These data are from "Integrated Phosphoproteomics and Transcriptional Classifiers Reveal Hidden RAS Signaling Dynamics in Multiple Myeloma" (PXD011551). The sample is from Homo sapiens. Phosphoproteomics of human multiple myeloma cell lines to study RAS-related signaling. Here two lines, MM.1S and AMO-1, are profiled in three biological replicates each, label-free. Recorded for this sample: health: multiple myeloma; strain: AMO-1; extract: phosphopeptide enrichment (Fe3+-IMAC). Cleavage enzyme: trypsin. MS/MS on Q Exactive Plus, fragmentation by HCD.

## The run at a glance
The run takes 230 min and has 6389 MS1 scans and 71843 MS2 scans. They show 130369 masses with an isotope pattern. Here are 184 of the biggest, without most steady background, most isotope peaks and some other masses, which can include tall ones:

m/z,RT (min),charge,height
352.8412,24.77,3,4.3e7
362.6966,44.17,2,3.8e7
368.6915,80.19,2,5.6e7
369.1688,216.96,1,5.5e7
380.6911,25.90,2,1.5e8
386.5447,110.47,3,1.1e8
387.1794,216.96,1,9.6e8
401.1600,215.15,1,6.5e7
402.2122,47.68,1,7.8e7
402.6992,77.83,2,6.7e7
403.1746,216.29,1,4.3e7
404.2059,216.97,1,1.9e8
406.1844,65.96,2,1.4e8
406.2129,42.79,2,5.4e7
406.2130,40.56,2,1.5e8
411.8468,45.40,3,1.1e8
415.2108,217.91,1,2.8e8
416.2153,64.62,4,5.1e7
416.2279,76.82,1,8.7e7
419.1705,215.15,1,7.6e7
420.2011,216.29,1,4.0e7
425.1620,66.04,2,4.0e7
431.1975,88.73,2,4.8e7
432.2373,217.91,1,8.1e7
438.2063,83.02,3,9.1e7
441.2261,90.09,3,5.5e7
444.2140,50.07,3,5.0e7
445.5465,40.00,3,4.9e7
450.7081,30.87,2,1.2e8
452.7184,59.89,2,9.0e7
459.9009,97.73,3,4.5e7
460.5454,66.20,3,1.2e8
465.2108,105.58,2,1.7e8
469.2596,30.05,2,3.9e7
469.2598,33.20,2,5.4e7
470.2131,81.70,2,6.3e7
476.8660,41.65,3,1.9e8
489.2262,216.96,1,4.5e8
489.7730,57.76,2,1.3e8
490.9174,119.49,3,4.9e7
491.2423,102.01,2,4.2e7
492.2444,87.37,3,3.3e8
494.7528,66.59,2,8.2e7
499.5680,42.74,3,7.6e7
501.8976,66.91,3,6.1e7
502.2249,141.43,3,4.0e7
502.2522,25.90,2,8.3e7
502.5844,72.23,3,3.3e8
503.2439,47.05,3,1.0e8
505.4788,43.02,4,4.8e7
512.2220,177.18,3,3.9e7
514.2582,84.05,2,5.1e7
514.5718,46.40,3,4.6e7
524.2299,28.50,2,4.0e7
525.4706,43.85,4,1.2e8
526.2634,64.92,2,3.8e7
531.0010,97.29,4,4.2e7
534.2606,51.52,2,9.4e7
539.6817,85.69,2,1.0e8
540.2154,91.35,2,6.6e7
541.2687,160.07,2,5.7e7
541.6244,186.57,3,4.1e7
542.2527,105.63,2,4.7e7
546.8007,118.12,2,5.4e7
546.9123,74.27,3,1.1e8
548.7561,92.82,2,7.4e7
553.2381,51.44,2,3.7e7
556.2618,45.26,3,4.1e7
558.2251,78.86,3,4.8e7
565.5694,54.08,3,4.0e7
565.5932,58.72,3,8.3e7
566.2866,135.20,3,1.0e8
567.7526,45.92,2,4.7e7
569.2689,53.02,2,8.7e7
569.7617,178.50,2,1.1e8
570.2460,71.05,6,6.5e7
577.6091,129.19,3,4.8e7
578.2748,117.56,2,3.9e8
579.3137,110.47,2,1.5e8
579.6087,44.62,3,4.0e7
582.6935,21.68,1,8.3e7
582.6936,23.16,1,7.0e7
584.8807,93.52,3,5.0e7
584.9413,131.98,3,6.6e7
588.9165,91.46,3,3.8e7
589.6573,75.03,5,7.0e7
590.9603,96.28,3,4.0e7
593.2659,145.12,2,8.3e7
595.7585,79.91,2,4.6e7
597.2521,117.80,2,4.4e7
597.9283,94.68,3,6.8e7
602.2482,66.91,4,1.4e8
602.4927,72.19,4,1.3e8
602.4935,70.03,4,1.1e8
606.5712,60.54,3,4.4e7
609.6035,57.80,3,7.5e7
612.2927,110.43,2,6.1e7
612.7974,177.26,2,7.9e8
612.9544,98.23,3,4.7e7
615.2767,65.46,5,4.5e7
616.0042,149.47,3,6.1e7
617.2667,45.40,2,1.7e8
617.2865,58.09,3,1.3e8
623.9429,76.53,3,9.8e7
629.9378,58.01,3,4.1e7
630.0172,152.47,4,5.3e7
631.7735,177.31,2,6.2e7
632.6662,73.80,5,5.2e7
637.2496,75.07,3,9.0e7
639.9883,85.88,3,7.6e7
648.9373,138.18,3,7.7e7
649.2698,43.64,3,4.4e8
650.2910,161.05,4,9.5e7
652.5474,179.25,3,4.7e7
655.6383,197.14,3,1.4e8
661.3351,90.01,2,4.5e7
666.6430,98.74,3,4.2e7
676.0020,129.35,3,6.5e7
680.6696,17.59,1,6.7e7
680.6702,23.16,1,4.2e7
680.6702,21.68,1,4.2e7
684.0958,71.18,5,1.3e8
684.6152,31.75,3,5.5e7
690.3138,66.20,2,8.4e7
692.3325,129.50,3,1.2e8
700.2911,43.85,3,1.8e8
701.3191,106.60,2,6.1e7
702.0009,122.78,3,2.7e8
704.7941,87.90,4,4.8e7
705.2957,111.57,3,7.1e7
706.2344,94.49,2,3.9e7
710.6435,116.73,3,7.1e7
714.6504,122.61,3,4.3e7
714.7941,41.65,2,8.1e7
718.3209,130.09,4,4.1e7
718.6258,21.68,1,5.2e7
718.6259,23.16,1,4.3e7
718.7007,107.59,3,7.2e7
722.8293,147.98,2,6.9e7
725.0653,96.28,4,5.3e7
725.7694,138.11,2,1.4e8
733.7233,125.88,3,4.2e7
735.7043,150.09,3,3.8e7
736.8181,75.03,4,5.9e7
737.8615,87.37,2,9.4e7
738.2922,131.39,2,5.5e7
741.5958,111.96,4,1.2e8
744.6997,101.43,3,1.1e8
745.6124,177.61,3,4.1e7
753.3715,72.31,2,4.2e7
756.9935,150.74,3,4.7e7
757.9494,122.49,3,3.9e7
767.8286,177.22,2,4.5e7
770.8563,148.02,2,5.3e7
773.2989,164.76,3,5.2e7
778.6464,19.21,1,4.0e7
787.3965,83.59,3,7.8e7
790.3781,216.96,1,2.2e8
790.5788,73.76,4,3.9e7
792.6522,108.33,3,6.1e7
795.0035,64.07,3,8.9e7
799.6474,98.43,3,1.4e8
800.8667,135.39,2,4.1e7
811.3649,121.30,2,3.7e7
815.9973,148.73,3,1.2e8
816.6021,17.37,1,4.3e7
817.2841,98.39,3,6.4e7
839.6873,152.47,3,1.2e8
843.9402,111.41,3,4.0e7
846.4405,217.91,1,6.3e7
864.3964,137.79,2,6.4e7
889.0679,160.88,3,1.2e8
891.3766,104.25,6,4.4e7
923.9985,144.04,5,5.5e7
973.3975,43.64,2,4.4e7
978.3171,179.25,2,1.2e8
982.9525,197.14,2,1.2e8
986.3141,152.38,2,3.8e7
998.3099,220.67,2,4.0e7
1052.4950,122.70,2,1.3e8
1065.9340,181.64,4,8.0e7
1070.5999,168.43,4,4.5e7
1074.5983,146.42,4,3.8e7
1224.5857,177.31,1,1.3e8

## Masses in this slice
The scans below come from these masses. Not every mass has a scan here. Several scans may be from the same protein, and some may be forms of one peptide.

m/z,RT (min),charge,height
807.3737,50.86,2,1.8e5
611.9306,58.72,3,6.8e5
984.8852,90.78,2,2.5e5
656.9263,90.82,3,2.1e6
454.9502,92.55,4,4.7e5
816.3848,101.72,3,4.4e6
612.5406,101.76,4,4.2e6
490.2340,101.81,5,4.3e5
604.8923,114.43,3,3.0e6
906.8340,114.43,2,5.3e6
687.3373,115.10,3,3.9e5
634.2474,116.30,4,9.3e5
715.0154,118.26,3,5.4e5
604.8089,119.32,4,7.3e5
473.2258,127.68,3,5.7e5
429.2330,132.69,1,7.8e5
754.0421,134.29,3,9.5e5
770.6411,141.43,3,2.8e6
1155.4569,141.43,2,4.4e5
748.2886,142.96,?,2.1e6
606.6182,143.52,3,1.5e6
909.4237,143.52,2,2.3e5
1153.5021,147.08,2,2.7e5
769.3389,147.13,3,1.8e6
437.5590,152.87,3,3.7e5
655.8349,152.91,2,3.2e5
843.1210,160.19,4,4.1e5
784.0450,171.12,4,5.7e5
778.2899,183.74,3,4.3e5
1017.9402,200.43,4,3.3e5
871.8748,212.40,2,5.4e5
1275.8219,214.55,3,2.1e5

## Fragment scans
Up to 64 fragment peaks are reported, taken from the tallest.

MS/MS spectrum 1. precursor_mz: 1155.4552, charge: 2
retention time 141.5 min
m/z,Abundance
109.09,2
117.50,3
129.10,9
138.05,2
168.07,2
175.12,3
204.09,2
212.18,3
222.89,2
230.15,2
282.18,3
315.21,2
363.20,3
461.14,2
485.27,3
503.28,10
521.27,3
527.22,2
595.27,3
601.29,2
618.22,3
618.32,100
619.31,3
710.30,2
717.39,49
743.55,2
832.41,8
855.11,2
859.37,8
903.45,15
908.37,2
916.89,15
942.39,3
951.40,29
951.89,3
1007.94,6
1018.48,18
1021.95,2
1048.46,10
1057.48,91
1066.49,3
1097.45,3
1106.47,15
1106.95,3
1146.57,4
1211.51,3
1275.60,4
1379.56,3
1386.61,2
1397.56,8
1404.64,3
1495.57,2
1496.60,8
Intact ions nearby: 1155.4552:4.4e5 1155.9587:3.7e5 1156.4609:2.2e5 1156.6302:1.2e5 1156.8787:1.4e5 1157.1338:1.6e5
Assignments: y1+ 175.12; b3-H3PO4+ 282.18; y3+ 363.20; y5+ 521.27; y6-NH3+ 601.29; y6+ 618.32; y7+ 717.39; y8+ 832.41; y16-H3PO4++ 859.37; y9+ 903.45; y16++ 908.37; y17-H3PO4++ 916.89; y10+ 1018.48; p-H3PO4++ 1106.47; y11+ 1146.57; y12+ 1275.60; y13+ 1404.64
Assignment: VLS(+79.97)DS(+79.97)EDEEKDADVPGTSTR - 99%

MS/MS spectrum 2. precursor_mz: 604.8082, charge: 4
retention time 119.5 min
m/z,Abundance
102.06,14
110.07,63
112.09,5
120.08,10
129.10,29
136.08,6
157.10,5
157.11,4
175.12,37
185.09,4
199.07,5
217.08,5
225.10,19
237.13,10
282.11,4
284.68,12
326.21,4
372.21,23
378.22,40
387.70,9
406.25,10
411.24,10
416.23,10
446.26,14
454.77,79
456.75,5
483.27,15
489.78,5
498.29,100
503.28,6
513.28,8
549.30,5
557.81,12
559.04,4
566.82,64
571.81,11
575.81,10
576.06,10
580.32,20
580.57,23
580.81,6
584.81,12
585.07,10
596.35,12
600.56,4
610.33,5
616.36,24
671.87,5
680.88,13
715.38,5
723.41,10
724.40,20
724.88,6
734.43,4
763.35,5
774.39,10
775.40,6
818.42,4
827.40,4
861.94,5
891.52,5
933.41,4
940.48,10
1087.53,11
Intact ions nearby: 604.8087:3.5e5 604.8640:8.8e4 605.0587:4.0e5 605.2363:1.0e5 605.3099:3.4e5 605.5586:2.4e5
Assignments: immonium E 102.06; immonium H 110.07; immonium R-NH3 112.09; int. VG-CO 129.10; int. VG 157.10; y1-H2O+ 157.11; y1+ 175.12; int. SP 185.09; int. SE-H2O 199.07; int. SE 217.08; int. HS 225.10; int. VH 237.13; y10+++ 378.22; y7++ 406.25; y11+++ 411.24; y8-NH3++ 446.26; y8++ 454.77; y13+++ 483.27; y9-NH3++ 489.78; y9++ 498.29; y10-H2O++ 557.81; y10++ 566.82; p-H3PO4++++ 580.32; p-H3PO4++++ isotope 580.57; b6-H3PO4+ 596.35; p-NH3++++ 600.56; y11++ 616.36; y12-H2O++ 671.87; y12++ 680.88; y13-H2O++ 715.38; y13++ 724.40; b7-H2O+ 763.35; y15++ 818.42; y16++ 861.94; y8-NH3+ 891.52; b11-H3PO4+ 1087.53
Assignment: LSRGS(+79.97)ISSTSEVHSPPNVGLRR - 50% / LS(+79.97)RGSISSTSEVHSPPNVGLRR - 40% / other - 10%
Too few site-determining ions to place the modification firmly.

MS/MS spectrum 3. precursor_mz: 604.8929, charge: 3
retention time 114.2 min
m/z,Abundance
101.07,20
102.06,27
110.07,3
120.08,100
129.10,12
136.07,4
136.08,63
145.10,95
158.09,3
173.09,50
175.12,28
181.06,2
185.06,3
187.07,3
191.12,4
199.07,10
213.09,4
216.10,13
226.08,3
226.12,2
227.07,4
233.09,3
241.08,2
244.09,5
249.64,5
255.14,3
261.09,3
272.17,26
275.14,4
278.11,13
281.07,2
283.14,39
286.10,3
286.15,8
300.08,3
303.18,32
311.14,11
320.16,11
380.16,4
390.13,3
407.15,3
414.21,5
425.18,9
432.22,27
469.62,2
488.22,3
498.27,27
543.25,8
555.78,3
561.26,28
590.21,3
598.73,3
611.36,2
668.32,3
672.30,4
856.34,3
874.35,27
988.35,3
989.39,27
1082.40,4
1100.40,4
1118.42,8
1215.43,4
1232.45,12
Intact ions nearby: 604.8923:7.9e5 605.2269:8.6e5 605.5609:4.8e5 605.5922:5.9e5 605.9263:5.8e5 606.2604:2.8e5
Assignments: immonium Q 101.07; immonium E 102.06; immonium F 120.08; immonium Y 136.08; a2+ 145.10; y1-NH3+ 158.09; b2+ 173.09; y1+ 175.12; int. NE-CO 216.10; int. NE-H2O 226.08; int. NE 244.09; int. YN 278.11; int. FY-CO 283.14; y2-NH3+ 286.15; y2+ 303.18; int. FY 311.14; b3+ 320.16; y6-H3PO4++ 380.16; int. YNE 407.15; y3-H2O+ 414.21; int. FYN 425.18; y3+ 432.22; y4-H2O+ 543.25; y4+ 561.26; y5-H2O+ 672.30; y7-H3PO4+ 874.35; y8-H3PO4+ 989.39; y9-H3PO4+ 1118.42
Assignment: TAFYNEDDS(+79.97)EEEQR - 99%

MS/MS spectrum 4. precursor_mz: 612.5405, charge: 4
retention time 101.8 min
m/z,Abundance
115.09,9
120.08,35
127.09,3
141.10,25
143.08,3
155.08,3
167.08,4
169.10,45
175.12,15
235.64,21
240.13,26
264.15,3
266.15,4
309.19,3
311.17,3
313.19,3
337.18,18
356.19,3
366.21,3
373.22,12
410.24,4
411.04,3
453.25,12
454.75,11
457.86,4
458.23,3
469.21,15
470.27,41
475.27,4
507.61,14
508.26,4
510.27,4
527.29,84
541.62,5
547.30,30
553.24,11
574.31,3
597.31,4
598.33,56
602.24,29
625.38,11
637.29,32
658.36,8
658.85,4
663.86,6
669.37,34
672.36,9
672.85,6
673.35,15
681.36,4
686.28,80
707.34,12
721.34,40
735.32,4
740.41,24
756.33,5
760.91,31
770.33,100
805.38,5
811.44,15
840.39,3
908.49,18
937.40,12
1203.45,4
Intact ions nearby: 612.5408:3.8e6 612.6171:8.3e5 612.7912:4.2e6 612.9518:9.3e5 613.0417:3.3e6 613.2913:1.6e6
Assignments: int. AA-CO 115.09; int. GP-CO 127.09; int. PA-CO 141.10; int. AA 143.08; int. GP 155.08; int. PA 169.10; y1+ 175.12; y4++ 235.64; int. APA 240.13; y5++ 264.15; int. PAP 266.15; int. APAA 311.17; b5-H3PO4++ 337.18; y3-NH3+ 356.19; y3+ 373.22; y4-NH3+ 453.25; y10++ 454.75; b11+++ 457.86; b7-H3PO4++ 469.21; y4+ 470.27; y5-NH3+ 510.27; y5+ 527.29; b9-H3PO4++ 553.24; y13++ 574.31; y6+ 598.33; b9++ 602.24; b11-H3PO4++ 637.29; y15++ 658.36; y7+ 669.37; b5-H3PO4+ 673.35; b11++ 686.28; b13-H3PO4++ 721.34; y8+ 740.41; b13++ 770.33; b15-H3PO4++ 805.38; y9+ 811.44; y10+ 908.49; b7-H3PO4+ 937.40
Assignment: YRQRS(+79.97)PS(+79.97)PAPAPAPAAAAGPPTR - 99%

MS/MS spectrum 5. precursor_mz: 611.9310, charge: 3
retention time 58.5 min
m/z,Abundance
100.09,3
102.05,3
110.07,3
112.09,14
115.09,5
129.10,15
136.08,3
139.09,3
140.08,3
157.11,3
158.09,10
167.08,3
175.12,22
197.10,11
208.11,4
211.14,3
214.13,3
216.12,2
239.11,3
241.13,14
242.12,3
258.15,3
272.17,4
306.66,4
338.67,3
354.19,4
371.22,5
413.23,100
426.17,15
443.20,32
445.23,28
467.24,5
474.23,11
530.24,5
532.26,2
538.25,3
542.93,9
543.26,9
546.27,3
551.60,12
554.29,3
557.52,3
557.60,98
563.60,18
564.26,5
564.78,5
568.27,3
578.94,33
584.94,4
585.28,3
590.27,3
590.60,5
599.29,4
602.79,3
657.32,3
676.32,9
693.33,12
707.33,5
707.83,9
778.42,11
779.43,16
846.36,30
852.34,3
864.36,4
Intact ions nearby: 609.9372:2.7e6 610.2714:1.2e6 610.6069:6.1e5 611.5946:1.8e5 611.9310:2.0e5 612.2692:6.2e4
Assignments: immonium R-NH3 112.09; y1-H2O+ 157.11; y1-NH3+ 158.09; y1+ 175.12; b2-NH3+ 241.13; b2+ 258.15; y5-CH4SO++ 306.66; y5++ 338.67; y7-CH4SO++ 413.23; y7++ 445.23; b4+ 474.23; b10-H3PO4++ 530.24; p-H3PO4+++ 578.94; y5+ 676.32; b13-H3PO4++ 707.33; b13-H3PO4++ isotope 707.83; b8-H3PO4+ 846.36
Assignment: TRTDS(+79.97)TSDGRPAWM(+15.99)R selected as M+1 - 70% / TRTDSTS(+79.97)DGRPAWM(+15.99)R selected as M+1 - 15% / TRTDST(+79.97)SDGRPAWM(+15.99)R selected as M+1 - 10%
Too few site-determining ions to place the modification firmly.

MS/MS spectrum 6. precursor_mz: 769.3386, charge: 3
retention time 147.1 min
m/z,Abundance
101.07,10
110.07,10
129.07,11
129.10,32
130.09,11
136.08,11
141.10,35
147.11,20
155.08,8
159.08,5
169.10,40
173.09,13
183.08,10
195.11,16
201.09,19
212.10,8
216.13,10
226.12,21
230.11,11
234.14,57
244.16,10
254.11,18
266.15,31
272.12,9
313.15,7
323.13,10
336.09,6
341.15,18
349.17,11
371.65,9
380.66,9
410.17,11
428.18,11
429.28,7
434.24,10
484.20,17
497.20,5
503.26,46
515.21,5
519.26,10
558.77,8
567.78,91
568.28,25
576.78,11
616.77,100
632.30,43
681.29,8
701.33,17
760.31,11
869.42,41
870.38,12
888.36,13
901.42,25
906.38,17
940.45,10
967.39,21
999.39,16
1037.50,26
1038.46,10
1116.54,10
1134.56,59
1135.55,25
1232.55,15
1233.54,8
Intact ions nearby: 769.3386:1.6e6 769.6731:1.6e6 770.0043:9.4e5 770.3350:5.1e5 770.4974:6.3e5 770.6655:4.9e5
Assignments: immonium Q 101.07; y1-H2O+ 129.10; y1-NH3+ 130.09; int. PA-CO 141.10; y1+ 147.11; int. AS 159.08; int. PA 169.10; a2+ 173.09; b2-H2O+ 183.08; int. PP 195.11; b2+ 201.09; int. TQ-H2O 212.10; y2-H2O+ 216.13; int. QP 226.12; int. TQ 230.11; y2+ 234.14; b3-H2O+ 254.11; int. PAP 266.15; b3+ 272.12; b4-H2O+ 341.15; y3+ 349.17; b5-H2O+ 428.18; int. PAPPA 434.24; y8++ 484.20; b6-H2O+ 515.21; y10-H3PO4++ 519.26; y11-H3PO4++ 567.78; y11++ 616.77; y5+ 632.30; y6-H3PO4+ 701.33; b9-H2O+ 760.31; y8-H3PO4+ 869.42; b10-H2O+ 888.36; b10+ 906.38; y9-H3PO4+ 940.45; y8+ 967.39; y10-H3PO4+ 1037.50; y11-H3PO4+ 1134.56
Assignment: EAASSSSGTQPAPPAPAS(+79.97)PWDSK - 99%

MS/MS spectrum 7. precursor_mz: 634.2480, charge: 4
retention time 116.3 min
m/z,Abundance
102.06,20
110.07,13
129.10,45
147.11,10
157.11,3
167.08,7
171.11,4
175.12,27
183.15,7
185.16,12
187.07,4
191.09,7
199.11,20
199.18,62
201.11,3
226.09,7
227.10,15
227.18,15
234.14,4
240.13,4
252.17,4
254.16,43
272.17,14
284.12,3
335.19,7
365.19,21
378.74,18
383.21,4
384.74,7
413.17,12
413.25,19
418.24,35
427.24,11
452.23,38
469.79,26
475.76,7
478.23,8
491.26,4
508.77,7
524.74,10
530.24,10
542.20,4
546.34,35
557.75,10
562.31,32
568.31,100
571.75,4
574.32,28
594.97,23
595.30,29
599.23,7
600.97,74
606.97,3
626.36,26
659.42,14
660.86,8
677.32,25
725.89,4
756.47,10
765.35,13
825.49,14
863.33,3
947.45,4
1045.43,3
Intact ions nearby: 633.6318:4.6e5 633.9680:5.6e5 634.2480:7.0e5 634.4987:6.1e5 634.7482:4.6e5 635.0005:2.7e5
Assignments: none made
Assignment: no confident match

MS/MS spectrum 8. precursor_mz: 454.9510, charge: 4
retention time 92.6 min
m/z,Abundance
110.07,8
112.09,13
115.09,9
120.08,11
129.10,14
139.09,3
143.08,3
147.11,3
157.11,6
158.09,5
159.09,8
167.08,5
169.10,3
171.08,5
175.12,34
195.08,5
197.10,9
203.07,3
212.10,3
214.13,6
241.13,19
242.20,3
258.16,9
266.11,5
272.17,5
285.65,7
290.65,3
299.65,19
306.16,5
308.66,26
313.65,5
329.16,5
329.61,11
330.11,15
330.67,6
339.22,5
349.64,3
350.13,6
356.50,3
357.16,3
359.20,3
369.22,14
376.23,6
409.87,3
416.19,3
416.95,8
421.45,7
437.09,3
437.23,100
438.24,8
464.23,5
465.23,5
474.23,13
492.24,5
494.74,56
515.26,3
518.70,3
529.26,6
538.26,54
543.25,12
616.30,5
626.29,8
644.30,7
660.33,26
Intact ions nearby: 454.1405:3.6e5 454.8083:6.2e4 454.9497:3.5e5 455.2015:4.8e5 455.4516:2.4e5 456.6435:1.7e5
Assignments: immonium R-NH3 112.09; y1-H2O+ 157.11; y1-NH3+ 158.09; immonium W 159.09; int. PA 169.10; y1+ 175.12; int. SD 203.07; int. GR 214.13; b2-NH3+ 241.13; b2+ 258.16; y2+ 306.16; int. DGR 329.16; y5++ 330.67; b3+ 359.20; int. SDGR 416.19; y7++ 437.23; b4+ 474.23; y3+ 492.24; y8++ 494.74; y9-H2O++ 529.26; y9++ 538.26; b5-H3PO4+ 543.25; b6-H3PO4+ 644.30; y5+ 660.33
Assignment: TRTDS(+79.97)TSDGRPAWMR - 75% / TRTDSTS(+79.97)DGRPAWMR - 15% / TRTDST(+79.97)SDGRPAWMR - 10%
Too few site-determining ions to place the modification firmly.

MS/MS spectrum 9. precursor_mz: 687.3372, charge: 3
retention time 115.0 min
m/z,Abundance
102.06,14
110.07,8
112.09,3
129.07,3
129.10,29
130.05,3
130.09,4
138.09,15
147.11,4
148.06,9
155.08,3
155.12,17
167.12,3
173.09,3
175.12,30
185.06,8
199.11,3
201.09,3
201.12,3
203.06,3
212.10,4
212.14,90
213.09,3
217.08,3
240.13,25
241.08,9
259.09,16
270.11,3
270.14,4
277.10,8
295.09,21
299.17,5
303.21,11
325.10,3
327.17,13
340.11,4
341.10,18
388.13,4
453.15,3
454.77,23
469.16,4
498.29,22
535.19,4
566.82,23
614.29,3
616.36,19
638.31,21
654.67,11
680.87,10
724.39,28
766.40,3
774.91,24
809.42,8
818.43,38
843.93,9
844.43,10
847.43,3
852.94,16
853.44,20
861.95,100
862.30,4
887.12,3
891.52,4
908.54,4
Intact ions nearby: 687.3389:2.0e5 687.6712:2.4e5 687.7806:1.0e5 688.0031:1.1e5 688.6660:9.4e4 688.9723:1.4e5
Assignments: immonium E 102.06; immonium H 110.07; immonium R-NH3 112.09; y1+ 175.12; int. IS 201.12; int. PN 212.10; int. SE 217.08; b3-H3PO4+ 240.13; b4-H3PO4+ 327.17; y8++ 454.77; y9++ 498.29; y10++ 566.82; y11++ 616.36; p-H3PO4+++ 654.67; y12++ 680.87; y13++ 724.39; y14-NH3++ 766.40; y14++ 774.91; y15-H2O++ 809.42; y15++ 818.43; y16-H2O++ 852.94; y16-NH3++ 853.44; y16++ 861.95; y8-NH3+ 891.52; y8+ 908.54
Assignment: GS(+79.97)ISSTSEVHSPPNVGLRR - 80% / GSIS(+79.97)STSEVHSPPNVGLRR - 15%
Too few site-determining ions to place the modification firmly.

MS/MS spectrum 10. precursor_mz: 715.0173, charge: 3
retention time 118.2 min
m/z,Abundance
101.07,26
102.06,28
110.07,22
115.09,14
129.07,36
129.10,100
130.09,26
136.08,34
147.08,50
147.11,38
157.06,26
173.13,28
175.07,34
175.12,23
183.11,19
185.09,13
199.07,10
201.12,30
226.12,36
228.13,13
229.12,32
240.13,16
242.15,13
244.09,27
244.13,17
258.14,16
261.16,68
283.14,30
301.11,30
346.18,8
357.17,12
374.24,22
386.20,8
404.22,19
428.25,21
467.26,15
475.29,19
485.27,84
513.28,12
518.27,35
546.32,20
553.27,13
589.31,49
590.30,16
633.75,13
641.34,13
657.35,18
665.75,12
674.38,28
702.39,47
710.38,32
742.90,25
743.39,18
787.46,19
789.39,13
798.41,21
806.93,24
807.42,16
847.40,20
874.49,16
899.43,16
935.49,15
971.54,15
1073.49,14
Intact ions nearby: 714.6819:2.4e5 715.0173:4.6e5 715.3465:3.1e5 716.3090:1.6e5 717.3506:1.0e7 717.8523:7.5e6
Assignments: immonium Q 101.07; y1-H2O+ 129.10; y1-NH3+ 130.09; a2+ 147.08; y1+ 147.11; b2-H2O+ 157.06; b2+ 175.07; int. SGL-H2O 240.13; b3-H2O+ 244.09; y2-NH3+ 244.13; int. SGL 258.14; y2+ 261.16; b4-H2O+ 301.11; y3+ 374.24; int. SGLQ 386.20; y4+ 475.29; y5+ 546.32; y6-NH3+ 657.35; y6+ 674.38; y14-H3PO4++ 742.90; y7+ 787.46; y15-H3PO4++ 806.93; y15-NH3++ 847.40; y8+ 874.49; y18-H3PO4++ 935.49; y9+ 971.54; b11-H3PO4+ 1073.49
Assignment: SSSGLQS(+79.97)SRSNPSIQATLNK selected as M+1 - 40% / SSSGLQSSRS(+79.97)NPSIQATLNK selected as M+1 - 30% / SSSGLQSS(+79.97)RSNPSIQATLNK selected as M+1 - 25%
Too few site-determining ions to place the modification firmly.

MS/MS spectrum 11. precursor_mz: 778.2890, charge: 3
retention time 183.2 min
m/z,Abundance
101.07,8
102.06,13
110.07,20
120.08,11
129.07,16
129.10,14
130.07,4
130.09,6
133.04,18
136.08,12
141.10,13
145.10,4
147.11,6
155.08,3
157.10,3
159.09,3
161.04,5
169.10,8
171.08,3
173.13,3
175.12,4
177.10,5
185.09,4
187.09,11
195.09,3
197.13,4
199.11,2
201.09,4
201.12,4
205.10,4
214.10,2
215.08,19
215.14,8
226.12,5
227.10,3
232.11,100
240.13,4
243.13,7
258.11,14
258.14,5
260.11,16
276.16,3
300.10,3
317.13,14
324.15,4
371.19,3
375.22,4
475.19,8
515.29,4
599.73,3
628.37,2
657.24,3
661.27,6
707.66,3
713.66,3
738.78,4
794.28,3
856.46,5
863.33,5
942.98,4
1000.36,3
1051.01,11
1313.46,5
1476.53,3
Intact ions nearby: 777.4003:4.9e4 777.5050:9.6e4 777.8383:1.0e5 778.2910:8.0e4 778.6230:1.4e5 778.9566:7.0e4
Assignments: int. GA-CO 101.07; immonium E 102.06; immonium H 110.07; immonium F 120.08; int. GA 129.07; int. VG-CO 129.10; a1+ 133.04; immonium Y 136.08; int. VG 157.10; immonium W 159.09; int. GF-CO 177.10; int. HG 195.09; int. AE 201.09; int. GF 205.10; int. EL-CO 215.14; a2+ 232.11; int. EL 243.13; int. GAE 258.11; b2+ 260.11; b3+ 317.13; int. WH 324.15; int. GAEL 371.19; y4+ 475.19; y10-H3PO4++ 599.73; y11-H3PO4++ 657.24; y5+ 661.27; y12-H3PO4++ 738.78; y7+ 863.33; y12-H3PO4+ 1476.53
Assignment: C(+57.02)VGAELEYDS(+79.97)EHSDWHGFD - 90%

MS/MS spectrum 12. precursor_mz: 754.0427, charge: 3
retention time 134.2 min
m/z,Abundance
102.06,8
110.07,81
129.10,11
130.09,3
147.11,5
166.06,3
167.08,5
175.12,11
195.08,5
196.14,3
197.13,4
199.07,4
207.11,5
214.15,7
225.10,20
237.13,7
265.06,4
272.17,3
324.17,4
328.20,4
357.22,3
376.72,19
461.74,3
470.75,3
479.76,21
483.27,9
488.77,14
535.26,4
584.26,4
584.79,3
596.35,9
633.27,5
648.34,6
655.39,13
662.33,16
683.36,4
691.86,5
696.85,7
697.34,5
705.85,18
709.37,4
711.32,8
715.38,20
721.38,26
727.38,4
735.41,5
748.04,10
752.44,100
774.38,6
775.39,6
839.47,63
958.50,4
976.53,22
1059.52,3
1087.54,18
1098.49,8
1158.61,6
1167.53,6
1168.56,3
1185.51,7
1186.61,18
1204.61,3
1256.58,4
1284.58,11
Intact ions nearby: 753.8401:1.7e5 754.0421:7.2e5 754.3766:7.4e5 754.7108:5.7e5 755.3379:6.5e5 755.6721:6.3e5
Assignments: immonium E 102.06; immonium H 110.07; y1+ 175.12; int. HS 225.10; int. VH 237.13; int. VHS 324.17; y6++ 328.20; b3+ 357.22; y7++ 376.72; y9-H2O++ 479.76; b5-H3PO4+ 483.27; y9++ 488.77; b11-H2O++ 584.26; b6-H3PO4+ 596.35; y6+ 655.39; b13-H3PO4++ 662.33; b14-H3PO4++ 705.85; b13++ 711.32; p-H3PO4+++ 721.38; y7-NH3+ 735.41; p-H2O+++ 748.04; y7+ 752.44; y8+ 839.47; b10-H3PO4+ 958.50; y9+ 976.53; b11-H3PO4+ 1087.54; b11+ 1185.51; b12-H3PO4+ 1186.61; a12+ 1256.58; b12+ 1284.58
Assignment: LSRGS(+79.97)ISSTSEVHSPPNVGLR - 65% / LSRGSIS(+79.97)STSEVHSPPNVGLR - 10% / LSRGSISS(+79.97)TSEVHSPPNVGLR - 5% / LS(+79.97)RGSISSTSEVHSPPNVGLR - 5%
Too few site-determining ions to place the modification firmly.

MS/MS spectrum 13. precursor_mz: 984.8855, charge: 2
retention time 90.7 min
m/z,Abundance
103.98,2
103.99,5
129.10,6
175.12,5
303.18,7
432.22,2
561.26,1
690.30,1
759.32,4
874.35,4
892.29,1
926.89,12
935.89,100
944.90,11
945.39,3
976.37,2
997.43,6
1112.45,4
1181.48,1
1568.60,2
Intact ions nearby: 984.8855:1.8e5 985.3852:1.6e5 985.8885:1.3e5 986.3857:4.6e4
Against scan 3, this peptide measures about 156.10 Da heavier. Shared peaks include scan 3's y1+, y2+, y3+ and y4+.
Assignments: y1+ 175.12; y2+ 303.18; y3+ 432.22; y4+ 561.26; y5+ 690.30; y6-H3PO4+ 759.32; y7-H3PO4+ 874.35; p-H3PO4++ 935.89; p-NH3++ 976.37; b8+ 997.43; b9+ 1112.45; b10-H3PO4+ 1181.48; b13-H3PO4+ 1568.60
Assignment: RTAFYNEDDS(+79.97)EEEQR - 99%

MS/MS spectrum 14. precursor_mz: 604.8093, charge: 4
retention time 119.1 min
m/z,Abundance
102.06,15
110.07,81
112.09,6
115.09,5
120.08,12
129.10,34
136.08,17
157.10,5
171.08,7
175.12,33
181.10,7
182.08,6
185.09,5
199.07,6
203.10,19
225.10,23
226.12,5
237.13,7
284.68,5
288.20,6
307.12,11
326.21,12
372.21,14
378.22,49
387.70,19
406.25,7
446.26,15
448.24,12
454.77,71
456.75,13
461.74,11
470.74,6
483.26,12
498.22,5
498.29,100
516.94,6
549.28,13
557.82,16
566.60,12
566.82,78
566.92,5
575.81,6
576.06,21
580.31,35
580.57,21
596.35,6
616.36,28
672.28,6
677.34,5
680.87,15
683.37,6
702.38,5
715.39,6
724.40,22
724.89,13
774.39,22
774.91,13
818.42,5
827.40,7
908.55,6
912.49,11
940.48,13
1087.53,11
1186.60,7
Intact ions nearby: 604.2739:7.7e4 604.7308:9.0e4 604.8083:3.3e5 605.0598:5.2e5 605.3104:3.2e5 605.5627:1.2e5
Assignments: immonium E 102.06; immonium H 110.07; immonium R-NH3 112.09; int. VG-CO 129.10; int. VG 157.10; y1+ 175.12; int. SP 185.09; int. HS 225.10; int. VH 237.13; y10+++ 378.22; y7++ 406.25; y8-NH3++ 446.26; y8++ 454.77; y13+++ 483.26; y9++ 498.29; y14+++ 516.94; y10-H2O++ 557.82; y10++ 566.82; p-H3PO4++++ 580.31; p-H3PO4++++ isotope 580.57; b6-H3PO4+ 596.35; y11++ 616.36; y12++ 680.87; b7-H3PO4+ 683.37; y13-H2O++ 715.39; y13++ 724.40; y14++ 774.91; y15++ 818.42; y8+ 908.55; b11-H3PO4+ 1087.53; b12-H3PO4+ 1186.60
Assignment: LSRGS(+79.97)ISSTSEVHSPPNVGLRR - 55% / LS(+79.97)RGSISSTSEVHSPPNVGLRR - 35% / LSRGSIS(+79.97)STSEVHSPPNVGLRR - 5%
Too few site-determining ions to place the modification firmly.

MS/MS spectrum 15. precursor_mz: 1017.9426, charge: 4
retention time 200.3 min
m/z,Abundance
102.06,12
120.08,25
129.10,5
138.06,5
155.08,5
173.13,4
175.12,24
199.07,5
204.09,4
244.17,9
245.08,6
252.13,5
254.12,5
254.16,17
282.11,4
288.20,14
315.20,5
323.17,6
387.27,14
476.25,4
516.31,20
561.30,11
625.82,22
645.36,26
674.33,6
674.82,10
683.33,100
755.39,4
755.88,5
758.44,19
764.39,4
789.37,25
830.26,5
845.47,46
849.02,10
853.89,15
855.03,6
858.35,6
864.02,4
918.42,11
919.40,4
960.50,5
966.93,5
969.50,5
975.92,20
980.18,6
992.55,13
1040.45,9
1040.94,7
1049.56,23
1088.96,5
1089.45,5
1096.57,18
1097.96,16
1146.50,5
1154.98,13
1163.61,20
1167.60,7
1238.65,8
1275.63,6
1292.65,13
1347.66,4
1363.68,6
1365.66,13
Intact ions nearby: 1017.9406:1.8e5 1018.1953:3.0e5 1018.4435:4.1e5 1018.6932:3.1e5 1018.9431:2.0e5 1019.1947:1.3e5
Assignments: immonium E 102.06; immonium F 120.08; y1+ 175.12; int. ED 245.08; b2+ 254.16; y2+ 288.20; y3+ 387.27; b7++ 476.25; y4+ 516.31; b9++ 561.30; b10++ 625.82; y5+ 645.36; b11-H2O++ 674.33; b11-NH3++ 674.82; b11++ 683.33; y6+ 758.44; b13++ 789.37; y7+ 845.47; b14++ 853.89; b15++ 918.42; b16-H2O++ 966.93; b16++ 975.92; y8+ 992.55; b17++ 1040.45; y9+ 1049.56; b18-H2O++ 1088.96; b18-NH3++ 1089.45; b18++ 1097.96; b19++ 1154.98; y10+ 1163.61; y11-NH3+ 1275.63; y11+ 1292.65; b11-H2O+ 1347.66; y12+ 1363.68; b11+ 1365.66
Assignment: RPWRPEEAVEDPDEEDEDNTS(+79.97)EAENGFSLEEVLR - 65% / RPWRPEEAVEDPDEEDEDNT(+79.97)SEAENGFSLEEVLR - 30%
Too few site-determining ions to place the modification firmly.

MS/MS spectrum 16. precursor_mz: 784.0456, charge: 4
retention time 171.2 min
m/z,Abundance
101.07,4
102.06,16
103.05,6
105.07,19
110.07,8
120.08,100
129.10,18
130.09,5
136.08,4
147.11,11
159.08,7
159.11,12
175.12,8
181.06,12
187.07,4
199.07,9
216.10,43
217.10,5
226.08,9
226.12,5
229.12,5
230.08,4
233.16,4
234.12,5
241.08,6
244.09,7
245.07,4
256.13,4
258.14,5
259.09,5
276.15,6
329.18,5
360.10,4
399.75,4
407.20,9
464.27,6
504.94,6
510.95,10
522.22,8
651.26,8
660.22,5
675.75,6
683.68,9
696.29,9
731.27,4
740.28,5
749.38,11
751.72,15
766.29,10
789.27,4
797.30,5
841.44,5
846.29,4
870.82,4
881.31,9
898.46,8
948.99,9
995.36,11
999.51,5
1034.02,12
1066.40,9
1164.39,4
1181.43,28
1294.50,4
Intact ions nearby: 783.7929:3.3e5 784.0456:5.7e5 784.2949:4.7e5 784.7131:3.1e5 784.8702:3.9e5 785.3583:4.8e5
Assignments: immonium Q 101.07; immonium E 102.06; immonium H 110.07; immonium F 120.08; y1-H2O+ 129.10; y1-NH3+ 130.09; y1+ 147.11; int. DA-CO 159.08; int. DA 187.07; b2-NH3+ 199.07; b2+ 216.10; b2+ isotope 217.10; int. EN-H2O 226.08; int. LD 229.12; int. ND 230.08; int. EE-H2O 241.08; int. EN 244.09; y2-H2O+ 258.14; int. EE 259.09; y2+ 276.15; b3+ 329.18; int. DDE 360.10; y3+ 407.20; y4+ 522.22; y5+ 651.26; b11++ 660.22; b12-H3PO4++ 675.75; b6+ 696.29; b13-H3PO4++ 740.28; y6+ 766.29; b13++ 789.27; b14-H3PO4++ 797.30; b14++ 846.29; b15-H3PO4++ 870.82; y7+ 881.31; y8+ 995.36; y9+ 1066.40; y10-NH3+ 1164.39; y10+ 1181.43; y11+ 1294.50
Assignment: SQLDDHPES(+79.97)DDEENFIDANDDEDMEK selected as M+1 - 99%

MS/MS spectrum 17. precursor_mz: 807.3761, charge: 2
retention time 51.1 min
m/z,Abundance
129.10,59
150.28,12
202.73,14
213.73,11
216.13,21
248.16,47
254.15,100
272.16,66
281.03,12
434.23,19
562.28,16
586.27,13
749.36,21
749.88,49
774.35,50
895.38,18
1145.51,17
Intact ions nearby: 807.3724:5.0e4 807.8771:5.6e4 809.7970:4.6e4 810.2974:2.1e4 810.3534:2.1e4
Assignments: y1-H2O+ 129.10; int. SK 216.13; y2+ 248.16; b3-H2O+ 254.15; b3+ 272.16; y4+ 434.23; y5+ 562.28
Assignment: ASLVSKSS(+79.97)PDQGETK - 45% / ASLVSKS(+79.97)SPDQGETK - 20% / ASLVS(+79.97)KSSPDQGETK - 20%
Too few site-determining ions to place the modification firmly.

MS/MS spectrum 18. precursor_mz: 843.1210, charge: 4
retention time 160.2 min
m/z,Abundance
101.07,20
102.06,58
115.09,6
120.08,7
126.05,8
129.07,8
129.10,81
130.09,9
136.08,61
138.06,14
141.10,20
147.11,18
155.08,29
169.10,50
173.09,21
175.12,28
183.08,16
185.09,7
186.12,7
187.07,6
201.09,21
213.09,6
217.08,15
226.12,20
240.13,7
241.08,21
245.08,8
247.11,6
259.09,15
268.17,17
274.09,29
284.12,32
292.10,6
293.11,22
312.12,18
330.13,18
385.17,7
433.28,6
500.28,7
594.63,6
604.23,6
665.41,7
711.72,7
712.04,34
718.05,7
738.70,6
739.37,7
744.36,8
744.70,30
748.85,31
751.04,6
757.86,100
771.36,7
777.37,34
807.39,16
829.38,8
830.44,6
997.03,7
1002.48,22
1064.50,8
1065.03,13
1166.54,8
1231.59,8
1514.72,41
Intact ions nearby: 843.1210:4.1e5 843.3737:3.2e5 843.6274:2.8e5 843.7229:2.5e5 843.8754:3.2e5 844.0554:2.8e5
Assignments: immonium Q 101.07; a1+ 102.06; immonium F 120.08; y1-H2O+ 129.10; y1-NH3+ 130.09; immonium Y 136.08; int. PA-CO 141.10; y1+ 147.11; int. PG 155.08; int. PA 169.10; a2+ 173.09; b2-H2O+ 183.08; int. GK 186.12; int. GE 187.07; b2+ 201.09; int. ED-CO 217.08; int. QP 226.12; int. EE-H2O 241.08; int. ED 245.08; int. EE 259.09; int. PAV 268.17; int. PGE 284.12; int. EY 293.11; b3-H2O+ 312.12; b3+ 330.13; int. PGET 385.17; y4+ 433.28; y17+++ 594.63; y14-H2O++ 748.85; y14++ 757.86; y15++ 807.39; y7+ 830.44; y9+ 1002.48; y11+ 1231.59; y14+ 1514.72
Assignment: EAEYEES(+79.97)VAKEDQPAVPGETQGDSYFTGKK - 75% / EAEY(+79.97)EESVAKEDQPAVPGETQGDSYFTGKK - 15%
Too few site-determining ions to place the modification firmly.

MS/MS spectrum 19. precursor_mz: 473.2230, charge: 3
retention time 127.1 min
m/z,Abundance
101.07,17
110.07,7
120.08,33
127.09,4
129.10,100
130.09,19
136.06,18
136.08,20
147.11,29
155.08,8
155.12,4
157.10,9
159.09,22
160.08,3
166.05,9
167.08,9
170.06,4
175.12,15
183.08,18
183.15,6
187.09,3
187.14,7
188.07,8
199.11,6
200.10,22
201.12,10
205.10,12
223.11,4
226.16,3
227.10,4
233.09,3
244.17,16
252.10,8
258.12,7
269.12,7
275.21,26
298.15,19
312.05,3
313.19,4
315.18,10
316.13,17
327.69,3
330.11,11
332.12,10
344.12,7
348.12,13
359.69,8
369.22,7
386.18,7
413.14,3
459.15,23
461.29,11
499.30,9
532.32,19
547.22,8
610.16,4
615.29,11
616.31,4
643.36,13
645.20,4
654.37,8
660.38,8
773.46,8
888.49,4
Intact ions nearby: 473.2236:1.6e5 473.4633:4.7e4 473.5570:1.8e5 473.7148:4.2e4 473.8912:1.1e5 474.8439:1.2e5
Assignments: immonium Q 101.07; y1-H2O+ 129.10; y1-NH3+ 130.09; immonium Y 136.08; y1+ 147.11; immonium W 159.09; b2-NH3+ 183.08; b2+ 200.10; b3-H3PO4+ 269.12; y2+ 275.21; int. IQA 313.19; int. QAW 386.18; y3+ 461.29; y4+ 532.32; b5-H3PO4+ 547.22; y5-NH3+ 643.36; b5+ 645.20; y5+ 660.38; y6+ 773.46; y7+ 888.49
Assignment: AQS(+79.97)YDIQAWKK - 90% / AQSY(+79.97)DIQAWKK - 5%
Too few site-determining ions to place the modification firmly.

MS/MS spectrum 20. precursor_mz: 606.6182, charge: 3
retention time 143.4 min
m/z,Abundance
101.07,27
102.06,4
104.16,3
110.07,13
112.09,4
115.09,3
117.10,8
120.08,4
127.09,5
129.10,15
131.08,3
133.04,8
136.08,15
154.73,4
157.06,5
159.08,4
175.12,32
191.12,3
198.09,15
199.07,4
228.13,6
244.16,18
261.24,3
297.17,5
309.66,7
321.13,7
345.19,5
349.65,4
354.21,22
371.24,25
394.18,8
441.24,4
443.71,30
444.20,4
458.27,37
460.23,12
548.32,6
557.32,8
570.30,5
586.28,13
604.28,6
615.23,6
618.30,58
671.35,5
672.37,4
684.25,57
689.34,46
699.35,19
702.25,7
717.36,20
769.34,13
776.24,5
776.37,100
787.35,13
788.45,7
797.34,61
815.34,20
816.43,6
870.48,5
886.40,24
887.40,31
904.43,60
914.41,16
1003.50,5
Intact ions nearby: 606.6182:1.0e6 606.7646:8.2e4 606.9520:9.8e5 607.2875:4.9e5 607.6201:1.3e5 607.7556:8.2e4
Assignments: immonium Q 101.07; immonium R-NH3 112.09; int. SA-CO 131.08; immonium C(cam) 133.04; immonium Y 136.08; int. SA 159.08; y1+ 175.12; int. VQ 228.13; b3-H3PO4+ 297.17; y5++ 309.66; y3-NH3+ 354.21; y3+ 371.24; y4-NH3+ 441.24; y8-H2O++ 443.71; y8-NH3++ 444.20; y4+ 458.27; b4-H3PO4+ 460.23; b6-H3PO4+ 604.28; b5+ 615.23; y5+ 618.30; b6-H2O+ 684.25; y6+ 689.34; b6+ 702.25; b7-H3PO4+ 717.36; y7+ 776.37; y14-NH3++ 787.35; b7-H2O+ 797.34; b7+ 815.34; b8-H3PO4+ 816.43; y8-H2O+ 886.40; y8-NH3+ 887.40; y8+ 904.43; b8+ 914.41; y9+ 1003.50
Assignment: ARS(+79.97)YGSLVQSAC(+57.02)SPVR - 99%

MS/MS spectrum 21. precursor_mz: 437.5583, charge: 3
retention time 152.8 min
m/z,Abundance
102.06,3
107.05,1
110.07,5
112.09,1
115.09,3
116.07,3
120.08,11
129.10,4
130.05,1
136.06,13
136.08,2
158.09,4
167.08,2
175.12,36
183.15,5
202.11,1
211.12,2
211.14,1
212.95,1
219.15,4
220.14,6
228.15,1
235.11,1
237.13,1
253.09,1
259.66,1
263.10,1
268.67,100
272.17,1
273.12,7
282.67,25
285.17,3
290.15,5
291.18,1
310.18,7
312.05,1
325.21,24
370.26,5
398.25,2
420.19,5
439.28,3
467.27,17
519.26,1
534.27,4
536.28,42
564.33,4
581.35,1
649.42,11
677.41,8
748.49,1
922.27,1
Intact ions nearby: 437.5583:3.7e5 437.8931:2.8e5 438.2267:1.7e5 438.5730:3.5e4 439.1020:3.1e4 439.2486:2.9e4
Assignments: immonium R-NH3 112.09; immonium F 120.08; y1-NH3+ 158.09; y1+ 175.12; int. PI-CO 183.15; b2-NH3+ 211.12; int. PI 211.14; b2+ 228.15; int. FD-CO 235.11; int. FD 263.10; y2-NH3+ 273.12; b6-H3PO4++ 282.67; b3+ 285.17; y2+ 290.15; a4+ 370.26; b4+ 398.25; y3-NH3+ 420.19; b5-H3PO4+ 467.27; y4-NH3+ 519.26; y4+ 536.28; b6-H3PO4+ 564.33; b7-H3PO4+ 677.41
Assignment: ARGIS(+79.97)PIVFDR - 99%

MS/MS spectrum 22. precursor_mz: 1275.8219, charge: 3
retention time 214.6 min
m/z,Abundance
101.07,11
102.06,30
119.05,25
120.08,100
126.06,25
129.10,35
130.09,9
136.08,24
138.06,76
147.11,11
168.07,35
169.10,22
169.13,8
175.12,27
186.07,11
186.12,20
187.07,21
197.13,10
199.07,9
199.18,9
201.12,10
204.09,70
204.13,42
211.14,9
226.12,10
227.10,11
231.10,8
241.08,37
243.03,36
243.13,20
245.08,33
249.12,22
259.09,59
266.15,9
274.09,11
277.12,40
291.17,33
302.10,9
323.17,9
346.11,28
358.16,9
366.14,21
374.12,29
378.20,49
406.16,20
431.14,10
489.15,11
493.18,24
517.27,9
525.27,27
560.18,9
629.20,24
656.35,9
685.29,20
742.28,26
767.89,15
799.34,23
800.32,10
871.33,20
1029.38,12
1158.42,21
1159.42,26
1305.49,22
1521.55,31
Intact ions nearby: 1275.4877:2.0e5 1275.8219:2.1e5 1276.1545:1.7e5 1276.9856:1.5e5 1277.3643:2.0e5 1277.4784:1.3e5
Assignments: immonium E 102.06; immonium F 120.08; y1-H2O+ 129.10; y1-NH3+ 130.09; y1+ 147.11; y2-H2O+ 186.12; b2+ 187.07; y2+ 204.13; y3+ 291.17; b3+ 302.10; int. IED 358.16; int. DEE 374.12; y4+ 378.20; int. EEF 406.16; b4+ 431.14; int. DDEE 489.15; y5+ 525.27; b5+ 560.18; b6-H3PO4+ 629.20; y6+ 685.29; b7-H3PO4+ 742.28; y7+ 799.34; b8-H3PO4+ 871.33; y9+ 1029.38; y10+ 1158.42; y10+ isotope 1159.42; y11+ 1305.49
Assignment: DADEES(+79.97)IEDVDDEEFEELIDTFEDDNC(+57.02)FSSGK selected as M+2 - 70% / DADEESIEDVDDEEFEELIDT(+79.97)FEDDNC(+57.02)FSSGK selected as M+2 - 25%
Too few site-determining ions to place the modification firmly.

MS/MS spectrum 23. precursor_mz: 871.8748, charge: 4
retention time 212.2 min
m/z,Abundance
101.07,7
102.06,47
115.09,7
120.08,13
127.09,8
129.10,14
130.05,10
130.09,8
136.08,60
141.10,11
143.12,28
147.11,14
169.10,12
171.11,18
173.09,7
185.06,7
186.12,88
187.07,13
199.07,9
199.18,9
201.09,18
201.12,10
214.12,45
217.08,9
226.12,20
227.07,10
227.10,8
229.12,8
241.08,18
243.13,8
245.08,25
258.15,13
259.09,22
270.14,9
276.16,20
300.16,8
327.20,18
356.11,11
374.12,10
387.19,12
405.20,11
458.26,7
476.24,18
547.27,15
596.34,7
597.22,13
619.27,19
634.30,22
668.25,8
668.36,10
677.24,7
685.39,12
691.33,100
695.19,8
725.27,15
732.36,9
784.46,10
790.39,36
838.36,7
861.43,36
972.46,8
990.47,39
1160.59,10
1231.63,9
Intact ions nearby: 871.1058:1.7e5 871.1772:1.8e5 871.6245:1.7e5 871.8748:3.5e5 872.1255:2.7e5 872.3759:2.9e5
Assignments: immonium E 102.06; y1-H2O+ 129.10; y1-NH3+ 130.09; immonium Y 136.08; int. AV-CO 143.12; y1+ 147.11; int. AV 171.11; int. AE-CO 173.09; a2+ 186.12; int. GE 187.07; int. AE 201.09; int. LS 201.12; b2+ 214.12; int. ED-CO 217.08; int. ED-H2O 227.07; int. EP 227.10; int. EE-H2O 241.08; int. IE 243.13; int. ED 245.08; y2-H2O+ 258.15; int. EE 259.09; y2+ 276.16; int. GIE 300.16; b3+ 327.20; y3-H2O+ 387.19; y3+ 405.20; y4+ 476.24; y5+ 547.27; b6-H2O+ 596.34; y6+ 634.30; b7-NH3+ 668.36; b7+ 685.39; y7+ 691.33; int. PES(+79.97)DGE 695.19; b8+ 784.46; y8+ 790.39; y9+ 861.43; y10-H2O+ 972.46; y10+ 990.47; y12+ 1160.59; y13+ 1231.63
Assignment: NVLSSLAVYAEDS(+79.97)EPES(+79.97)DGEAGIEAVGSAAEEK selected as M+1 - 70% / NVLSSLAVY(+79.97)AEDS(+79.97)EPESDGEAGIEAVGSAAEEK selected as M+1 - 20% / NVLSSLAVY(+79.97)AEDSEPES(+79.97)DGEAGIEAVGSAAEEK selected as M+1 - 10%
Too few site-determining ions to place the modification firmly.

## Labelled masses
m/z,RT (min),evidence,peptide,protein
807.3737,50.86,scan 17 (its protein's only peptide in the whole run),ASLVSKSS(+79.97)PDQGETK (site uncertain),TOX2 (or a close relative) (rests on one peptide)
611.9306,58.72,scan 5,TRTDS(+79.97)TSDGRPAWM(+15.99)R selected as M+1 (site uncertain),DYNC1H1
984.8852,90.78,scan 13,RTAFYNEDDS(+79.97)EEEQR,PHIP
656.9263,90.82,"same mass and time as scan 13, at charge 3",RTAFYNEDDS(+79.97)EEEQR,PHIP
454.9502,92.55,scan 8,TRTDS(+79.97)TSDGRPAWMR (site uncertain),DYNC1H1
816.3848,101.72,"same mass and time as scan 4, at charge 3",YRQRS(+79.97)PS(+79.97)PAPAPAPAAAAGPPTR,SCAF1
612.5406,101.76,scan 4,YRQRS(+79.97)PS(+79.97)PAPAPAPAAAAGPPTR,SCAF1
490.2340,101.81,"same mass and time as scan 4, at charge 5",YRQRS(+79.97)PS(+79.97)PAPAPAPAAAAGPPTR,SCAF1
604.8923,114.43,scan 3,TAFYNEDDS(+79.97)EEEQR,PHIP
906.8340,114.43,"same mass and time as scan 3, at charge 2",TAFYNEDDS(+79.97)EEEQR,PHIP
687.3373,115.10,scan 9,GS(+79.97)ISSTSEVHSPPNVGLRR (site uncertain),PHIP
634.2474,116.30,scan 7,unknown,-
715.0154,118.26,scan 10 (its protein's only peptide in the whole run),SSSGLQS(+79.97)SRSNPSIQATLNK selected as M+1 (site uncertain),CRTC3 (rests on one peptide)
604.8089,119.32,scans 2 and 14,LSRGS(+79.97)ISSTSEVHSPPNVGLRR (site uncertain),PHIP
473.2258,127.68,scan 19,AQS(+79.97)YDIQAWKK (site uncertain),PHIP
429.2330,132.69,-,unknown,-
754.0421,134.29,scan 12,LSRGS(+79.97)ISSTSEVHSPPNVGLR (site uncertain),PHIP
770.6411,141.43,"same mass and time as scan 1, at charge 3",VLS(+79.97)DS(+79.97)EDEEKDADVPGTSTR,PHIP
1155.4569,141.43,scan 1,VLS(+79.97)DS(+79.97)EDEEKDADVPGTSTR,PHIP
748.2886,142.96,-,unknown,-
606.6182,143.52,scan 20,ARS(+79.97)YGSLVQSAC(+57.02)SPVR,LYSMD1
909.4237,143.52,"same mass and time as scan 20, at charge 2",ARS(+79.97)YGSLVQSAC(+57.02)SPVR,LYSMD1
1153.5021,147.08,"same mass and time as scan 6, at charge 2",EAASSSSGTQPAPPAPAS(+79.97)PWDSK,SCAF1
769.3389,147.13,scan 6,EAASSSSGTQPAPPAPAS(+79.97)PWDSK,SCAF1
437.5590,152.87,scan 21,ARGIS(+79.97)PIVFDR,YTHDC1
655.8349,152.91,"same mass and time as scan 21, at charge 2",ARGIS(+79.97)PIVFDR,YTHDC1
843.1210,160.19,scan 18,EAEYEES(+79.97)VAKEDQPAVPGETQGDSYFTGKK (site uncertain),WDR3
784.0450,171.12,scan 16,SQLDDHPES(+79.97)DDEENFIDANDDEDMEK selected as M+1,CEBPZ
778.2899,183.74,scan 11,C(+57.02)VGAELEYDS(+79.97)EHSDWHGFD,ADISSP
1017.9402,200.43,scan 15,RPWRPEEAVEDPDEEDEDNTS(+79.97)EAENGFSLEEVLR (site uncertain),CEBPZ
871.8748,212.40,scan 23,NVLSSLAVYAEDS(+79.97)EPES(+79.97)DGEAGIEAVGSAAEEK selected as M+1 (site uncertain),SAP30BP
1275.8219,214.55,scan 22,DADEES(+79.97)IEDVDDEEFEELIDTFEDDNC(+57.02)FSSGK selected as M+2 (site uncertain),CEBPZ

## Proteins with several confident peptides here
- Scans 1, 2, 3, 9, 12, 13, 14 and 19: 7 peptides of PH-interacting protein (PHIP, Q8WWQ0). These scans cover residues 670-691, 1279-1298, 1313-1323 and 1774-1788 of its 1821 residues.
- Scans 4 and 6: 2 peptides of Splicing factor, arginine/serine-rich 19 (SCAF1, Q9H7N4). These scans cover residues 494-516 and 531-553 of its 1312 residues.
- Scans 15, 16 and 22: 3 peptides of CCAAT/enhancer-binding protein zeta (CEBPZ, Q03701). These scans cover residues 14-47, 621-646 and 830-861 of its 1054 residues.